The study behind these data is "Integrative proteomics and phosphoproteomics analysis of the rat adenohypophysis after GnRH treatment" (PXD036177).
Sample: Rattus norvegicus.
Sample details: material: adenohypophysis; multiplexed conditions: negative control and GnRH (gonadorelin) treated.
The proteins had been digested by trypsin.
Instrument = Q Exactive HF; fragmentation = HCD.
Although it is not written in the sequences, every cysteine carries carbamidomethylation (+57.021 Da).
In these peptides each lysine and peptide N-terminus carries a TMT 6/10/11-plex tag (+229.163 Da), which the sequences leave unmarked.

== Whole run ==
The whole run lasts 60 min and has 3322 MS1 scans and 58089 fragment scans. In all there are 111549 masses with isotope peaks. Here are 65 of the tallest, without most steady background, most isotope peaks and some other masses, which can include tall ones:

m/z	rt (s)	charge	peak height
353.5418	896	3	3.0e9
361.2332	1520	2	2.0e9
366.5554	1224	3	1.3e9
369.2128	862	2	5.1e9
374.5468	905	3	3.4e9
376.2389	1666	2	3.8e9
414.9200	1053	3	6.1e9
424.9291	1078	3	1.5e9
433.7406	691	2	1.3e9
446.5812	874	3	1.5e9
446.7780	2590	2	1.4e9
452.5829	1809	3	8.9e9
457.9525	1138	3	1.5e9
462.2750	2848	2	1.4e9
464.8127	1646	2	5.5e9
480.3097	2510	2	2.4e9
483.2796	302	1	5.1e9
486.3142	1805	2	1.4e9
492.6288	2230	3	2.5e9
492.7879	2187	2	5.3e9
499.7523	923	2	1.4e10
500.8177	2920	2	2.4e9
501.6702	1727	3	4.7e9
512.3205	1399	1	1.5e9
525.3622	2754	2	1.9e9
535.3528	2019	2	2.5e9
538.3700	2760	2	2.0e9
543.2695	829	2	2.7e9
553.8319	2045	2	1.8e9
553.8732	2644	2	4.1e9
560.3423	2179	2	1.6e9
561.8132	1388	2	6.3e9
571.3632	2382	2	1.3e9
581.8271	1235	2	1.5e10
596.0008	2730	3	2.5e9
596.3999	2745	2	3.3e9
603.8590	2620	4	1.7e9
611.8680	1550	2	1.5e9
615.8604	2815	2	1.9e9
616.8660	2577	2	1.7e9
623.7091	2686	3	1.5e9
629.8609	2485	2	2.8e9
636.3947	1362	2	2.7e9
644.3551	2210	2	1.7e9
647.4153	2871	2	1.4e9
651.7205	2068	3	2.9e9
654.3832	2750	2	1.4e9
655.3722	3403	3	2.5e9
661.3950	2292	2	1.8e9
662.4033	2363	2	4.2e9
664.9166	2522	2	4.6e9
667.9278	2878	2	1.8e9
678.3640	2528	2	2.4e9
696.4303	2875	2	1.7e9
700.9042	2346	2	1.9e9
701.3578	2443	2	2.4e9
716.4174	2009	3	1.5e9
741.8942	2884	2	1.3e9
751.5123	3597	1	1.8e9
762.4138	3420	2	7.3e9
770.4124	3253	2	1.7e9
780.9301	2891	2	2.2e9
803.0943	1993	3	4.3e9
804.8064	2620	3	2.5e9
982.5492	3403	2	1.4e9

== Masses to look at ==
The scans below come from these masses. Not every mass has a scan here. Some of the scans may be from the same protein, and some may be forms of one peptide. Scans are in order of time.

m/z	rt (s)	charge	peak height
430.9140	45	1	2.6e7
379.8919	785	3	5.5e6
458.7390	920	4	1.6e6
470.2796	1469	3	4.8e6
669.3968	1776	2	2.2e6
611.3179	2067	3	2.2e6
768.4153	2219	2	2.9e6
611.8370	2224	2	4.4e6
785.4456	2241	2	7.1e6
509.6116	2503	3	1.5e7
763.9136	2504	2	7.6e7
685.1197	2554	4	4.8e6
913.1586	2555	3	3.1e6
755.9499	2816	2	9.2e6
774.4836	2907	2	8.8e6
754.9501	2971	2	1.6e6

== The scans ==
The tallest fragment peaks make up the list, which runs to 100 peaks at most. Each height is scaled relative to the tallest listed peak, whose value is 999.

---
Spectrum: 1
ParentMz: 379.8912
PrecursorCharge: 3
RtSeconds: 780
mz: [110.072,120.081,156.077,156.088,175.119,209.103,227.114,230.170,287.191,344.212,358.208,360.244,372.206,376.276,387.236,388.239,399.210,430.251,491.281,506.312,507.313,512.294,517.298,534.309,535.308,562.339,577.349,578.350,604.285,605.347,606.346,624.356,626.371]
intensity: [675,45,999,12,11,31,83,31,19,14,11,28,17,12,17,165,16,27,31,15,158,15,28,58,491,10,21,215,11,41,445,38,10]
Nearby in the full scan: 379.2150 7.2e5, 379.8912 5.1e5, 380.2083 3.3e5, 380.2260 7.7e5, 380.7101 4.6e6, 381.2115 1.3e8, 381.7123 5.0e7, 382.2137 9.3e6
Sequence: AEPVIHSR (confident)
Matched peaks: 110.072 imm(H); 175.119 y_1; 230.170 intact tag; 399.210 y_3; 430.251 b_2; 512.294 y_4; 626.371 b_4

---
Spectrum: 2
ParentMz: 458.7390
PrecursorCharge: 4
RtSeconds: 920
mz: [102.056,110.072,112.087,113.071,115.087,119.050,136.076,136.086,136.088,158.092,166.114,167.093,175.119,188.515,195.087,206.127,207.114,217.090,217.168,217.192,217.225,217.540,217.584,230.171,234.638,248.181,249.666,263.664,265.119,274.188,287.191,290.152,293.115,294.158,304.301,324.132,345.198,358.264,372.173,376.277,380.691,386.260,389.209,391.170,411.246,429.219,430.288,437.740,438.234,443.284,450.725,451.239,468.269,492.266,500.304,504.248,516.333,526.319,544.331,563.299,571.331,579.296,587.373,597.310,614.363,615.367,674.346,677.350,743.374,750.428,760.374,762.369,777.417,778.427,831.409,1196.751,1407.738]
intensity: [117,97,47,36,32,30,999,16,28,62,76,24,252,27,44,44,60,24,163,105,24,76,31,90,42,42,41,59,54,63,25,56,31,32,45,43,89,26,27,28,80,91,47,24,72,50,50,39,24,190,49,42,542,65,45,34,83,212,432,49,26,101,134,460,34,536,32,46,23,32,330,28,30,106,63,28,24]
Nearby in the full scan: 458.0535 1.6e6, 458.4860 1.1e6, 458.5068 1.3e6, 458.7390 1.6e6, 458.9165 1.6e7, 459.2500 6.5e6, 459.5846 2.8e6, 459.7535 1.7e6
Sequence: unassigned

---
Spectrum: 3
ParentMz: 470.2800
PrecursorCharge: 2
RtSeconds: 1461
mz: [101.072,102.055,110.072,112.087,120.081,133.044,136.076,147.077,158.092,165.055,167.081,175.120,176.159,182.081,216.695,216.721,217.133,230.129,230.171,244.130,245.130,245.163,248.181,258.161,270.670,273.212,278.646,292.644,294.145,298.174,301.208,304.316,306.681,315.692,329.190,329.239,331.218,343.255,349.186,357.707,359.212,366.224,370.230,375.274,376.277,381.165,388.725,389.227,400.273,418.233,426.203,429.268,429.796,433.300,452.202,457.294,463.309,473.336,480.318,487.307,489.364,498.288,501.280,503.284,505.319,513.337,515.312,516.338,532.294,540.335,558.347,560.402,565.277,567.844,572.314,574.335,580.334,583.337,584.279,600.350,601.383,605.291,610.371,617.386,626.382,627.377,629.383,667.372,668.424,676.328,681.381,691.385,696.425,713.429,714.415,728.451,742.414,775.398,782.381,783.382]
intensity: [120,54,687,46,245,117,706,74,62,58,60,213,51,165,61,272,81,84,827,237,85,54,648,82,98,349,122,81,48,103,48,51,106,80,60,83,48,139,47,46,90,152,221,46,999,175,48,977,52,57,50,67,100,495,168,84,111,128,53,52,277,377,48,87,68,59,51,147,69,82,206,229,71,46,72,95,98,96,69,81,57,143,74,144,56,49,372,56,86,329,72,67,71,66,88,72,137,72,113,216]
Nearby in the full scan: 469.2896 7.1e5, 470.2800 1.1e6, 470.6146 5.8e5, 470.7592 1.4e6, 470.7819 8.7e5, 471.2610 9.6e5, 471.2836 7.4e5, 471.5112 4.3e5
Sequence: unassigned

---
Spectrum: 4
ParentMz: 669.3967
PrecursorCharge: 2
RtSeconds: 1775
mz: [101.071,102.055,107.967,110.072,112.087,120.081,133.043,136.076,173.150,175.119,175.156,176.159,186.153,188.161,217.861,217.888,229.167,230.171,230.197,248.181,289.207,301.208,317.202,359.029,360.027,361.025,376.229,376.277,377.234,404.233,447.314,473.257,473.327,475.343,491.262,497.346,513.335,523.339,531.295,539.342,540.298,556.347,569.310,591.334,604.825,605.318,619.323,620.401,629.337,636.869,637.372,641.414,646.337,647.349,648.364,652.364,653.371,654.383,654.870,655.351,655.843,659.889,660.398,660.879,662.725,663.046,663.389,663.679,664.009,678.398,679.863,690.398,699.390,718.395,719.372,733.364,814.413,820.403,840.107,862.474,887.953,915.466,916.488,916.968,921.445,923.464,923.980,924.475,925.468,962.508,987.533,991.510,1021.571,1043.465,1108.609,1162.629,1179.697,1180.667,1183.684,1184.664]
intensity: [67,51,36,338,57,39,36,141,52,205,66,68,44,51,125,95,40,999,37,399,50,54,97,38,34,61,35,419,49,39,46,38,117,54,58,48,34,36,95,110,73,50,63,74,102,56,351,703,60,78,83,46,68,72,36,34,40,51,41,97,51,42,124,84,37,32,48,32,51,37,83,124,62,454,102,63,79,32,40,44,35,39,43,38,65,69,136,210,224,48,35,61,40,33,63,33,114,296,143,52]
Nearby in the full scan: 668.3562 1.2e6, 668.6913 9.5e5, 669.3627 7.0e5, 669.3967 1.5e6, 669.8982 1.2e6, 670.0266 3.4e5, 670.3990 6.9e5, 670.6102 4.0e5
Sequence: SSSQVPFK (confident)
Matched peaks: 101.071 imm(Q); 120.081 imm(F); 230.171 intact tag; 289.207 a_1; 317.202 b_1; 376.277 y_1; 404.233 b_2; 473.257 b_3-H2O; 491.262 b_3; 523.339 y_2; 619.323 b_4; 620.401 y_3; 660.398 prec-H2O++; 660.879 prec-NH3++; 690.398 a_5; 718.395 b_5; 962.508 b_7; 1021.571 y_7

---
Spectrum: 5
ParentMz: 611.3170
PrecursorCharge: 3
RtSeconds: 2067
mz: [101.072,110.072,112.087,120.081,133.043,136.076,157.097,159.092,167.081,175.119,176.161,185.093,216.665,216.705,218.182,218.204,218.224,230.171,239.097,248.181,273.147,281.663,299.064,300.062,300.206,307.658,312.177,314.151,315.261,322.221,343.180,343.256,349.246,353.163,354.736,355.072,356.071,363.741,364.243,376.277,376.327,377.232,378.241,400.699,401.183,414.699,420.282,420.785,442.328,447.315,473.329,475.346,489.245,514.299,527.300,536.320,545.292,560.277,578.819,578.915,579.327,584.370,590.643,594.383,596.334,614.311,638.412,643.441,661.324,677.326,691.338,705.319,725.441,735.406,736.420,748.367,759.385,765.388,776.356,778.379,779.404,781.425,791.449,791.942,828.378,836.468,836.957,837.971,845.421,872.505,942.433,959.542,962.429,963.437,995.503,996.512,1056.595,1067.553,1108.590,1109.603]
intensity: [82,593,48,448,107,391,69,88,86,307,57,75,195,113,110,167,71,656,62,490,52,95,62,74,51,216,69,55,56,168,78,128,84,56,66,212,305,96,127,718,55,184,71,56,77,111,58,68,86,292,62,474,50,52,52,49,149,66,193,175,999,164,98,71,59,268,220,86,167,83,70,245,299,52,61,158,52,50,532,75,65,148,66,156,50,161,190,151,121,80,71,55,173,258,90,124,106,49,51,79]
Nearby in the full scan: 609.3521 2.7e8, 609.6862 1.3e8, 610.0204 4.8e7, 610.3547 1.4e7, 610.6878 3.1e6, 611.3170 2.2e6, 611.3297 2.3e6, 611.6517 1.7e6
Sequence: NSNCAPSFSYVK (probable)
Matched peaks: 120.081 imm(F); 133.043 imm(C(cam)); 136.076 imm(Y); 230.171 intact tag; 376.277 y_1; 475.346 y_2; 545.292 b_3; 638.412 y_3; 677.326 a_4; 705.319 b_4; 725.441 y_4; 748.367 a_5; 776.356 b_5; 872.505 y_5; 942.433 b_7-H2O; 959.542 y_6; 1056.595 y_7

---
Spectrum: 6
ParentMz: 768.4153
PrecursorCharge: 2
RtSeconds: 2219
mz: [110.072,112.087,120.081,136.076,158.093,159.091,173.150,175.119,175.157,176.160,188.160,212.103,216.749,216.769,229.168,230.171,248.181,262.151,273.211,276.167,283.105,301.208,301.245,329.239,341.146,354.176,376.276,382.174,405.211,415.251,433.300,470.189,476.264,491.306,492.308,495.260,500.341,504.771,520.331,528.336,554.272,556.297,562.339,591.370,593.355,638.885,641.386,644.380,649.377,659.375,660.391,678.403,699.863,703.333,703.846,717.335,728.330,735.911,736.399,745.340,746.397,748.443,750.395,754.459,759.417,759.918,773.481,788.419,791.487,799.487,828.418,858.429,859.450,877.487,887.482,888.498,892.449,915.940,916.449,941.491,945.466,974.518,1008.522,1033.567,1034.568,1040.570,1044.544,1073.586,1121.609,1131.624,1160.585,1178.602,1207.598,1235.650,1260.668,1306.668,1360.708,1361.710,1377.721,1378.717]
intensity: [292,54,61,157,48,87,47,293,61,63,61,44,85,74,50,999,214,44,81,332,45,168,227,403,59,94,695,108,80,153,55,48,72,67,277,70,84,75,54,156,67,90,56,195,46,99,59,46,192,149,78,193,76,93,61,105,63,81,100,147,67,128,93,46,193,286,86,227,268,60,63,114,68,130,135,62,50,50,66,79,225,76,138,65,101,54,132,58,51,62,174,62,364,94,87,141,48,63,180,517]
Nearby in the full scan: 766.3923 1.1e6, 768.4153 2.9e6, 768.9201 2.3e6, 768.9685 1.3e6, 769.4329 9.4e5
Sequence: VYVSLPNEETR (confident)
Matched peaks: 112.087 imm(R-NH3); 136.076 imm(Y); 158.093 y_1-NH3; 175.119 y_1; 230.171 intact tag; 276.167 y_2; 301.245 a_1; 329.239 b_1; 341.146 PNE internal; 405.211 y_3; 470.189 PNEE internal; 591.370 b_3; 660.391 b_4-H2O; 678.403 b_4; 759.417 prec-H2O++; 759.918 prec-H2O++ 13C; 773.481 b_5-H2O; 791.487 b_5; 858.429 y_7; 945.466 y_8; 1131.624 b_8; 1207.598 y_10; 1260.668 b_9; 1361.710 b_10

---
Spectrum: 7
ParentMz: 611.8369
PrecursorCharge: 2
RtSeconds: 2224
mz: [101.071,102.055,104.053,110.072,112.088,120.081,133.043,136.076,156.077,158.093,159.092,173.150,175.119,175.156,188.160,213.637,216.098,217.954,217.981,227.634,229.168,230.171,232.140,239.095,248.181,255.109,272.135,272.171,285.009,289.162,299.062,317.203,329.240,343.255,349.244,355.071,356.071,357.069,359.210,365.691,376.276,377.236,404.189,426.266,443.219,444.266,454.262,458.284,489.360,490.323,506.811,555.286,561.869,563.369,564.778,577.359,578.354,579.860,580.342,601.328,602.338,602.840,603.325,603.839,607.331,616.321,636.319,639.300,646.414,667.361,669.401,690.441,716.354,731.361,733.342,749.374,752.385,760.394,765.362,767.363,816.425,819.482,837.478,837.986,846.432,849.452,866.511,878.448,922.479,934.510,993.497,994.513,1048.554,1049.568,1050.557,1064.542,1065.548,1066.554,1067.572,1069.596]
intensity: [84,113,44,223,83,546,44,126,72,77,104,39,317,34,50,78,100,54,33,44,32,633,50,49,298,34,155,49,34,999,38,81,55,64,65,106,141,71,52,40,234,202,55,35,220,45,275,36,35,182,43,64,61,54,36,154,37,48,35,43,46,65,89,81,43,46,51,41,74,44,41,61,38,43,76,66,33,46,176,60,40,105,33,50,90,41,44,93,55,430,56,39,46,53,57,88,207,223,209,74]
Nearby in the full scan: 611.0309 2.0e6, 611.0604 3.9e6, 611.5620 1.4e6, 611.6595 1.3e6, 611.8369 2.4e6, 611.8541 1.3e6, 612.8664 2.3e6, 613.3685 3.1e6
Sequence: FISIEDNR (confident)
Matched peaks: 102.055 imm(E); 112.088 imm(R-NH3); 120.081 imm(F); 158.093 y_1-NH3; 175.119 y_1; 230.171 intact tag; 272.135 y_2-NH3; 289.162 y_2; 349.244 a_1; 377.236 b_1; 404.189 y_3; 490.323 b_2; 577.359 b_3; 603.325 prec-NH3++; 690.441 b_4; 733.342 y_6; 819.482 b_5; 846.432 y_7; 934.510 b_6; 1048.554 b_7

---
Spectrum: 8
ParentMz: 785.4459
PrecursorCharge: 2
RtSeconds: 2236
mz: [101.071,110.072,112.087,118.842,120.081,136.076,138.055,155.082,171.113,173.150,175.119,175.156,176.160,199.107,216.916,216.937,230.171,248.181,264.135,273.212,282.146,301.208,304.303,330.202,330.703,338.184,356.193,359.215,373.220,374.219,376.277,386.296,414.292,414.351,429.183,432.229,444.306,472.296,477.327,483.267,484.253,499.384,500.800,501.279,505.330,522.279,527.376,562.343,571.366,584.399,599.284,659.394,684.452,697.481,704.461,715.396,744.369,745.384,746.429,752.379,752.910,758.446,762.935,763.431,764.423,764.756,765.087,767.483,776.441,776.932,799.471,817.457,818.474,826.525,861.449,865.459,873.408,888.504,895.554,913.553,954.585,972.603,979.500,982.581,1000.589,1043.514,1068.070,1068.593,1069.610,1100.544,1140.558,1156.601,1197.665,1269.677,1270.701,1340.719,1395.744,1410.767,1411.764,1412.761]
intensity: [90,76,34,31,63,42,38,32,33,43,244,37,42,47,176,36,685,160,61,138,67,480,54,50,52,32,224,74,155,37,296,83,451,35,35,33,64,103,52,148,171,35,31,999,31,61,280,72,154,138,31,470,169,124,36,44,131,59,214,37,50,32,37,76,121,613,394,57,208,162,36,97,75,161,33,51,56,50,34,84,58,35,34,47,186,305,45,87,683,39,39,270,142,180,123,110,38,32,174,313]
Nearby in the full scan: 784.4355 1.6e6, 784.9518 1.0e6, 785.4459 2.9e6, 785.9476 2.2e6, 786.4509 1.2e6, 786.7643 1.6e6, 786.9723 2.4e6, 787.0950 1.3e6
Sequence: AILGLEQDQPTR (confident)
Matched peaks: 101.071 imm(Q); 112.087 imm(R-NH3); 171.113 LG internal; 175.119 y_1; 199.107 PT internal; 230.171 intact tag; 273.212 a_1; 301.208 b_1; 356.193 y_3-NH3; 373.220 y_3; 386.296 a_2; 414.292 b_2; 483.267 y_4-H2O; 484.253 y_4-NH3; 499.384 a_3; 501.279 y_4; 527.376 b_3; 584.399 b_4; 599.284 y_5-NH3; 697.481 b_5; 744.369 y_6; 776.441 prec-H2O++; 776.932 prec-NH3++; 826.525 b_6; 873.408 y_7; 954.585 b_7; 1043.514 y_9; 1069.610 b_8; 1156.601 y_10; 1197.665 b_9; 1269.677 y_11

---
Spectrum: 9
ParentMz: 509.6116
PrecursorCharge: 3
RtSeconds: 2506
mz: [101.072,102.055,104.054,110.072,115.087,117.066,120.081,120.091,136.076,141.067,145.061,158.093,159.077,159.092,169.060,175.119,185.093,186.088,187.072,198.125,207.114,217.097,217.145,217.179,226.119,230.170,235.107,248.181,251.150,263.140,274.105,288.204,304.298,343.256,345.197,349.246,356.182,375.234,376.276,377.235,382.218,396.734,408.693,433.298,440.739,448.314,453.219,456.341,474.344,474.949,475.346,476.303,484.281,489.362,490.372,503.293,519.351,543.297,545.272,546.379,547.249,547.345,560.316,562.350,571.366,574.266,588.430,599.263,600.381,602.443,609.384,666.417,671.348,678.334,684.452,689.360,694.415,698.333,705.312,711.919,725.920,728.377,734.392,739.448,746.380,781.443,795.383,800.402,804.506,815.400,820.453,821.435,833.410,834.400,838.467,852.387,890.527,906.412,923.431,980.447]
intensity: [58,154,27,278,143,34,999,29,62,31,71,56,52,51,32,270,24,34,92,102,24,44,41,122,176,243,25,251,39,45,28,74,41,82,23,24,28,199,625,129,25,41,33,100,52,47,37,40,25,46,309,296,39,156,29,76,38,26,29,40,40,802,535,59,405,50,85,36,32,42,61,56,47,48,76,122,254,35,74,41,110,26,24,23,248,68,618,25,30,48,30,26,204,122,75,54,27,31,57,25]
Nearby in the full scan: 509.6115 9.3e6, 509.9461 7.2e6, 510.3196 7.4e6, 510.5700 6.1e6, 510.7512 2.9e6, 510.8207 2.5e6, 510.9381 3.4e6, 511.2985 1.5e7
Sequence: FVAFSGEGQSLR (confident)
Matched peaks: 101.072 imm(Q); 102.055 imm(E); 117.066 SG-CO internal; 120.081 imm(F); 145.061 SG internal; 158.093 y_1-NH3; 159.077 GE-CO internal; 169.060 GE-H2O internal; 175.119 y_1; 186.088 GQ internal; 187.072 GE internal; 207.114 FS-CO internal; 217.097 FS-H2O internal; 230.170 intact tag; 235.107 FS internal; 274.105 SGE internal; 288.204 y_2; 349.246 a_1; 375.234 y_3; 377.235 b_1; 408.693 y_8-NH3++; 448.314 a_2; 476.303 b_2; 503.293 y_4; 519.351 a_3; 543.297 y_5-NH3; 547.345 b_3; 560.316 y_5; 666.417 a_4; 671.348 y_6-H2O; 689.360 y_6; 694.415 b_4; 728.377 y_7-H2O; 746.380 y_7; 781.443 b_5; 815.400 y_8-H2O; 820.453 b_6-H2O; 833.410 y_8; 838.467 b_6

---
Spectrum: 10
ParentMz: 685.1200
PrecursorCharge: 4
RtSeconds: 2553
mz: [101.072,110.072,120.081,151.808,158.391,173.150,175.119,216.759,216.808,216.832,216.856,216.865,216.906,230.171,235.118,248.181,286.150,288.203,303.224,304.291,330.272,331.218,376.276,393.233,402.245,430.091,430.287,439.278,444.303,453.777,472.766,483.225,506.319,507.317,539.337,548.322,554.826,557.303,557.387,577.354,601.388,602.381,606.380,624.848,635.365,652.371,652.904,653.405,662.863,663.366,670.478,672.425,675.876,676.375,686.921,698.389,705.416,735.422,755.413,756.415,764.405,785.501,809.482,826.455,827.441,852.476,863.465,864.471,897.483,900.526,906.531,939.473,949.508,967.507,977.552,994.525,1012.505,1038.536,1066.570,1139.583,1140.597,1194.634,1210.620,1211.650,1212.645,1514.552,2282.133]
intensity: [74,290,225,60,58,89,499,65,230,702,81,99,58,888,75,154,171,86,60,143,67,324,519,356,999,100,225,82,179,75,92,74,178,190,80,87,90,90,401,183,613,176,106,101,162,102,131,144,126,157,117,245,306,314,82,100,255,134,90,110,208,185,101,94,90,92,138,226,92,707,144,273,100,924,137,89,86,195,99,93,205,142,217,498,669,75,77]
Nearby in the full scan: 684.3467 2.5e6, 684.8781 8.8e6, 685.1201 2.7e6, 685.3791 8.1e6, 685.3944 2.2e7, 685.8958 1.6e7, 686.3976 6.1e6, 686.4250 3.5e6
Sequence: TLIIDDPSGNSFVENPHAPQK (confident)
Matched peaks: 101.072 imm(Q); 110.072 imm(H); 120.081 imm(F); 230.171 intact tag; 303.224 a_1; 331.218 b_1; 376.276 y_1; 444.303 b_2; 453.777 y_6++; 557.387 b_3; 601.388 y_3; 624.848 y_9++; 670.478 b_4; 672.425 y_4; 698.389 y_10++; 785.501 b_5; 809.482 y_5; 827.441 y_13++; 900.526 b_6; 906.531 y_6

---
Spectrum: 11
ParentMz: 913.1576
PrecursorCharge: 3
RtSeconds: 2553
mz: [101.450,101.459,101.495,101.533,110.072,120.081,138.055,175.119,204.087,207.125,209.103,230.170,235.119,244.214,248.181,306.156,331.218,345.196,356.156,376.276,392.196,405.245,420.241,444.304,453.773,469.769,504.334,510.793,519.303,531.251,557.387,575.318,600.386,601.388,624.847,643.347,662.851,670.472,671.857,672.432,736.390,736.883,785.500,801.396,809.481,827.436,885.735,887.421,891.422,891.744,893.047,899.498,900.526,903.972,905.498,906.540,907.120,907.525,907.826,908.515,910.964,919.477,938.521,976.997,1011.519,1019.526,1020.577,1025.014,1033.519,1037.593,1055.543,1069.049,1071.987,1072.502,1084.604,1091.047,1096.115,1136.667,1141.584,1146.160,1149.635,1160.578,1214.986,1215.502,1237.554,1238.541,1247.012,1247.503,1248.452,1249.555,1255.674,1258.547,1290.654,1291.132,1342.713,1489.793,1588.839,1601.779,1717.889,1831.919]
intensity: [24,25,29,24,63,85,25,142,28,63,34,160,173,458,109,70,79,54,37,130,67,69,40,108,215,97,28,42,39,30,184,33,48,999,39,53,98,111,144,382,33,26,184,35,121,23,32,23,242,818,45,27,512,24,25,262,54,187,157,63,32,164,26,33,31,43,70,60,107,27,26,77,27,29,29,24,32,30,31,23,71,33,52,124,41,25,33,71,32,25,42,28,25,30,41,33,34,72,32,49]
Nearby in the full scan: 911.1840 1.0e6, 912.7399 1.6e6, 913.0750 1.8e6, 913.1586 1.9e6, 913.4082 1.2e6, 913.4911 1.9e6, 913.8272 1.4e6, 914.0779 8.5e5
Same neutral mass as scan 10, at another charge and at about the same time. Shared peaks include scan 10's y_1, y_3, y_4, y_5, y_6, y_6++, y_9++ and y_13++.
Sequence: TLIIDDPSGNSFVENPHAPQK (confident)
Matched peaks: 110.072 imm(H); 120.081 imm(F); 207.125 PH-CO internal; 209.103 HA internal; 230.170 intact tag; 235.119 PH internal; 306.156 PHA internal; 331.218 b_1; 356.156 PSGN internal; 376.276 y_1; 405.245 y_5++; 444.304 b_2; 453.773 y_6++; 504.334 y_2; 510.793 y_7++; 557.387 b_3; 575.318 y_8++; 601.388 y_3; 624.847 y_9++; 670.472 b_4; 672.432 y_4; 785.500 b_5; 809.481 y_5; 827.436 y_13++; 900.526 b_6; 906.540 y_6; 910.964 y_15-NH3++; 919.477 y_15++; 976.997 y_16++; 1020.577 y_7; 1025.014 b_17-NH3++; 1033.519 b_17++; 1069.049 b_18++; 1084.604 b_8; 1091.047 y_18++; 1149.635 y_8; 1255.674 b_10; 1342.713 b_11; 1489.793 b_12; 1588.839 b_13; 1717.889 b_14; 1831.919 b_15

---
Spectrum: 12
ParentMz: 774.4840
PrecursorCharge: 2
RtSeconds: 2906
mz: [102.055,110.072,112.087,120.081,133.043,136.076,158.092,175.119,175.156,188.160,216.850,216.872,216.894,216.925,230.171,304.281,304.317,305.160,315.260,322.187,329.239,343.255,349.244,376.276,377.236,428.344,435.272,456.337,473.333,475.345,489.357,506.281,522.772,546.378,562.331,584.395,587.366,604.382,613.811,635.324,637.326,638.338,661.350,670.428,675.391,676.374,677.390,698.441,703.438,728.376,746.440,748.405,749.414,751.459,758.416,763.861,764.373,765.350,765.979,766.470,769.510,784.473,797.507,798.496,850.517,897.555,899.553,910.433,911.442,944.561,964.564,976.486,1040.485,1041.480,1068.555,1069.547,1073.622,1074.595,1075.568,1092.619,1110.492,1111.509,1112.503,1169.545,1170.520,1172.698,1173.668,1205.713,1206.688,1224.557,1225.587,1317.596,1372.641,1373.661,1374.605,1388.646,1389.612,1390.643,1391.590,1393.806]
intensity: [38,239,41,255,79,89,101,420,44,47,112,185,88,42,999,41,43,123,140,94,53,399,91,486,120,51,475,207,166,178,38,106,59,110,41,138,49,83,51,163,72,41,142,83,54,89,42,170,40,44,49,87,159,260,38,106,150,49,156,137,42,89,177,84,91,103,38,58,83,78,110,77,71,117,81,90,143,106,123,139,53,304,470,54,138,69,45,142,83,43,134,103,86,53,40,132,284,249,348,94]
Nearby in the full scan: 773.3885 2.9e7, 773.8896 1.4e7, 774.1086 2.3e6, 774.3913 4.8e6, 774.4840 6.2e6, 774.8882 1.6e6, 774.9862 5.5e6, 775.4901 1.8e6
Sequence: LIQNVFEVK (confident)
Matched peaks: 102.055 imm(E); 120.081 imm(F); 230.171 intact tag; 315.260 a_1; 343.255 b_1; 376.276 y_1; 428.344 a_2; 456.337 b_2; 475.345 y_2; 584.395 b_3; 587.366 y_3-NH3; 604.382 y_3; 698.441 b_4; 751.459 y_4; 765.979 prec-NH3++; 769.510 a_5; 797.507 b_5; 850.517 y_5; 944.561 b_6; 964.564 y_6; 1073.622 b_7; 1074.595 y_7-H2O; 1092.619 y_7; 1172.698 b_8; 1205.713 y_8
Likely also present: FEELCSDLFR, 2+, precursor 772.89. Ions: 175.119 y_1; 322.187 y_2; 435.272 y_3; 506.281 b_2; 635.324 b_3; 637.326 y_5; 748.405 b_4; 1110.492 b_7

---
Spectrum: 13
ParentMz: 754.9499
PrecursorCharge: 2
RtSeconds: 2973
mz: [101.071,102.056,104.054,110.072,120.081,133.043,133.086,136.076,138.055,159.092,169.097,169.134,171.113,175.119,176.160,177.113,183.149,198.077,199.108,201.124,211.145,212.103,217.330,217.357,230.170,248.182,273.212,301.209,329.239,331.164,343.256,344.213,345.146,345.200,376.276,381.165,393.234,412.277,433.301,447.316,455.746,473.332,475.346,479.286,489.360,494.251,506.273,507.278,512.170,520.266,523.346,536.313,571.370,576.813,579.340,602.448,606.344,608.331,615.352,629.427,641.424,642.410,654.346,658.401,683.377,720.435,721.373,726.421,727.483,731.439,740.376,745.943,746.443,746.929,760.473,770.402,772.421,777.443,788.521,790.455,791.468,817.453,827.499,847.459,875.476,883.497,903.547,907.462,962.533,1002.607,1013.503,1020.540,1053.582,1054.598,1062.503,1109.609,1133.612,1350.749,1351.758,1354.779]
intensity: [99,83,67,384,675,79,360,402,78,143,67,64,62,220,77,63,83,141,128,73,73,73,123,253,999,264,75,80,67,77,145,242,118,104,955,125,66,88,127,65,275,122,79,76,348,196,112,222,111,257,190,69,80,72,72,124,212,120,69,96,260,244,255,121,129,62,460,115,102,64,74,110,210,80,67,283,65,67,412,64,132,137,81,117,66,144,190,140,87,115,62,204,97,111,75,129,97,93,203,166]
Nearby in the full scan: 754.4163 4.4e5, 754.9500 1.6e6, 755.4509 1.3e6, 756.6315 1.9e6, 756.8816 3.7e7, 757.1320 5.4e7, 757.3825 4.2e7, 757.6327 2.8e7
Sequence: NYVDWILK (confident)
Matched peaks: 136.076 imm(Y); 159.092 imm(W); 230.170 intact tag; 344.213 b_1; 376.276 y_1; 479.286 a_2; 489.360 y_2; 507.278 b_2; 602.448 y_3; 606.344 b_3; 721.373 b_4; 745.943 prec-H2O++; 746.443 prec-NH3++; 788.521 y_4; 903.547 y_5; 907.462 b_5; 1002.607 y_6; 1020.540 b_6; 1133.612 b_7

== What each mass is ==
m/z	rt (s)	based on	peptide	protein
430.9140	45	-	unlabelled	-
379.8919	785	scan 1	AEPVIHSR	Ptpn13
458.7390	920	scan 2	unlabelled	-
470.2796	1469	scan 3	unlabelled	-
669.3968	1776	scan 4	SSSQVPFK	Ptpn13
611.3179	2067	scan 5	NSNCAPSFSYVK	Ptpn13
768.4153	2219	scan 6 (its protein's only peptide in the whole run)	VYVSLPNEETR	Spast (rests on one peptide)
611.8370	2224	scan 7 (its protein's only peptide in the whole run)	FISIEDNR	Trmu (rests on one peptide)
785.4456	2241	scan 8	AILGLEQDQPTR	Zpr1
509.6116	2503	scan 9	FVAFSGEGQSLR	Ufd1
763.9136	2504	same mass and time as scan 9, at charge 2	FVAFSGEGQSLR	Ufd1
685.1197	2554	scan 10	TLIIDDPSGNSFVENPHAPQK	Zpr1
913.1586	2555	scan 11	TLIIDDPSGNSFVENPHAPQK	Zpr1
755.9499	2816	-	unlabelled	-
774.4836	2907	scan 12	LIQNVFEVK	Exoc5
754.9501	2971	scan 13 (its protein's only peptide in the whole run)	NYVDWILK	C1s (rests on one peptide)

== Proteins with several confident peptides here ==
- Scans 1, 4 and 5: 3 peptides of Tyrosine-protein phosphatase non-receptor type 13 (Ptpn13, G3V9S3). These scans cover residues 159-170, 354-361 and 1056-1063 of its 2460 residues.
- Scans 8, 10 and 11: 2 peptides of Zinc finger protein ZPR1 (Zpr1, A6J476). These scans cover residues 153-164 and 193-213 of its 459 residues.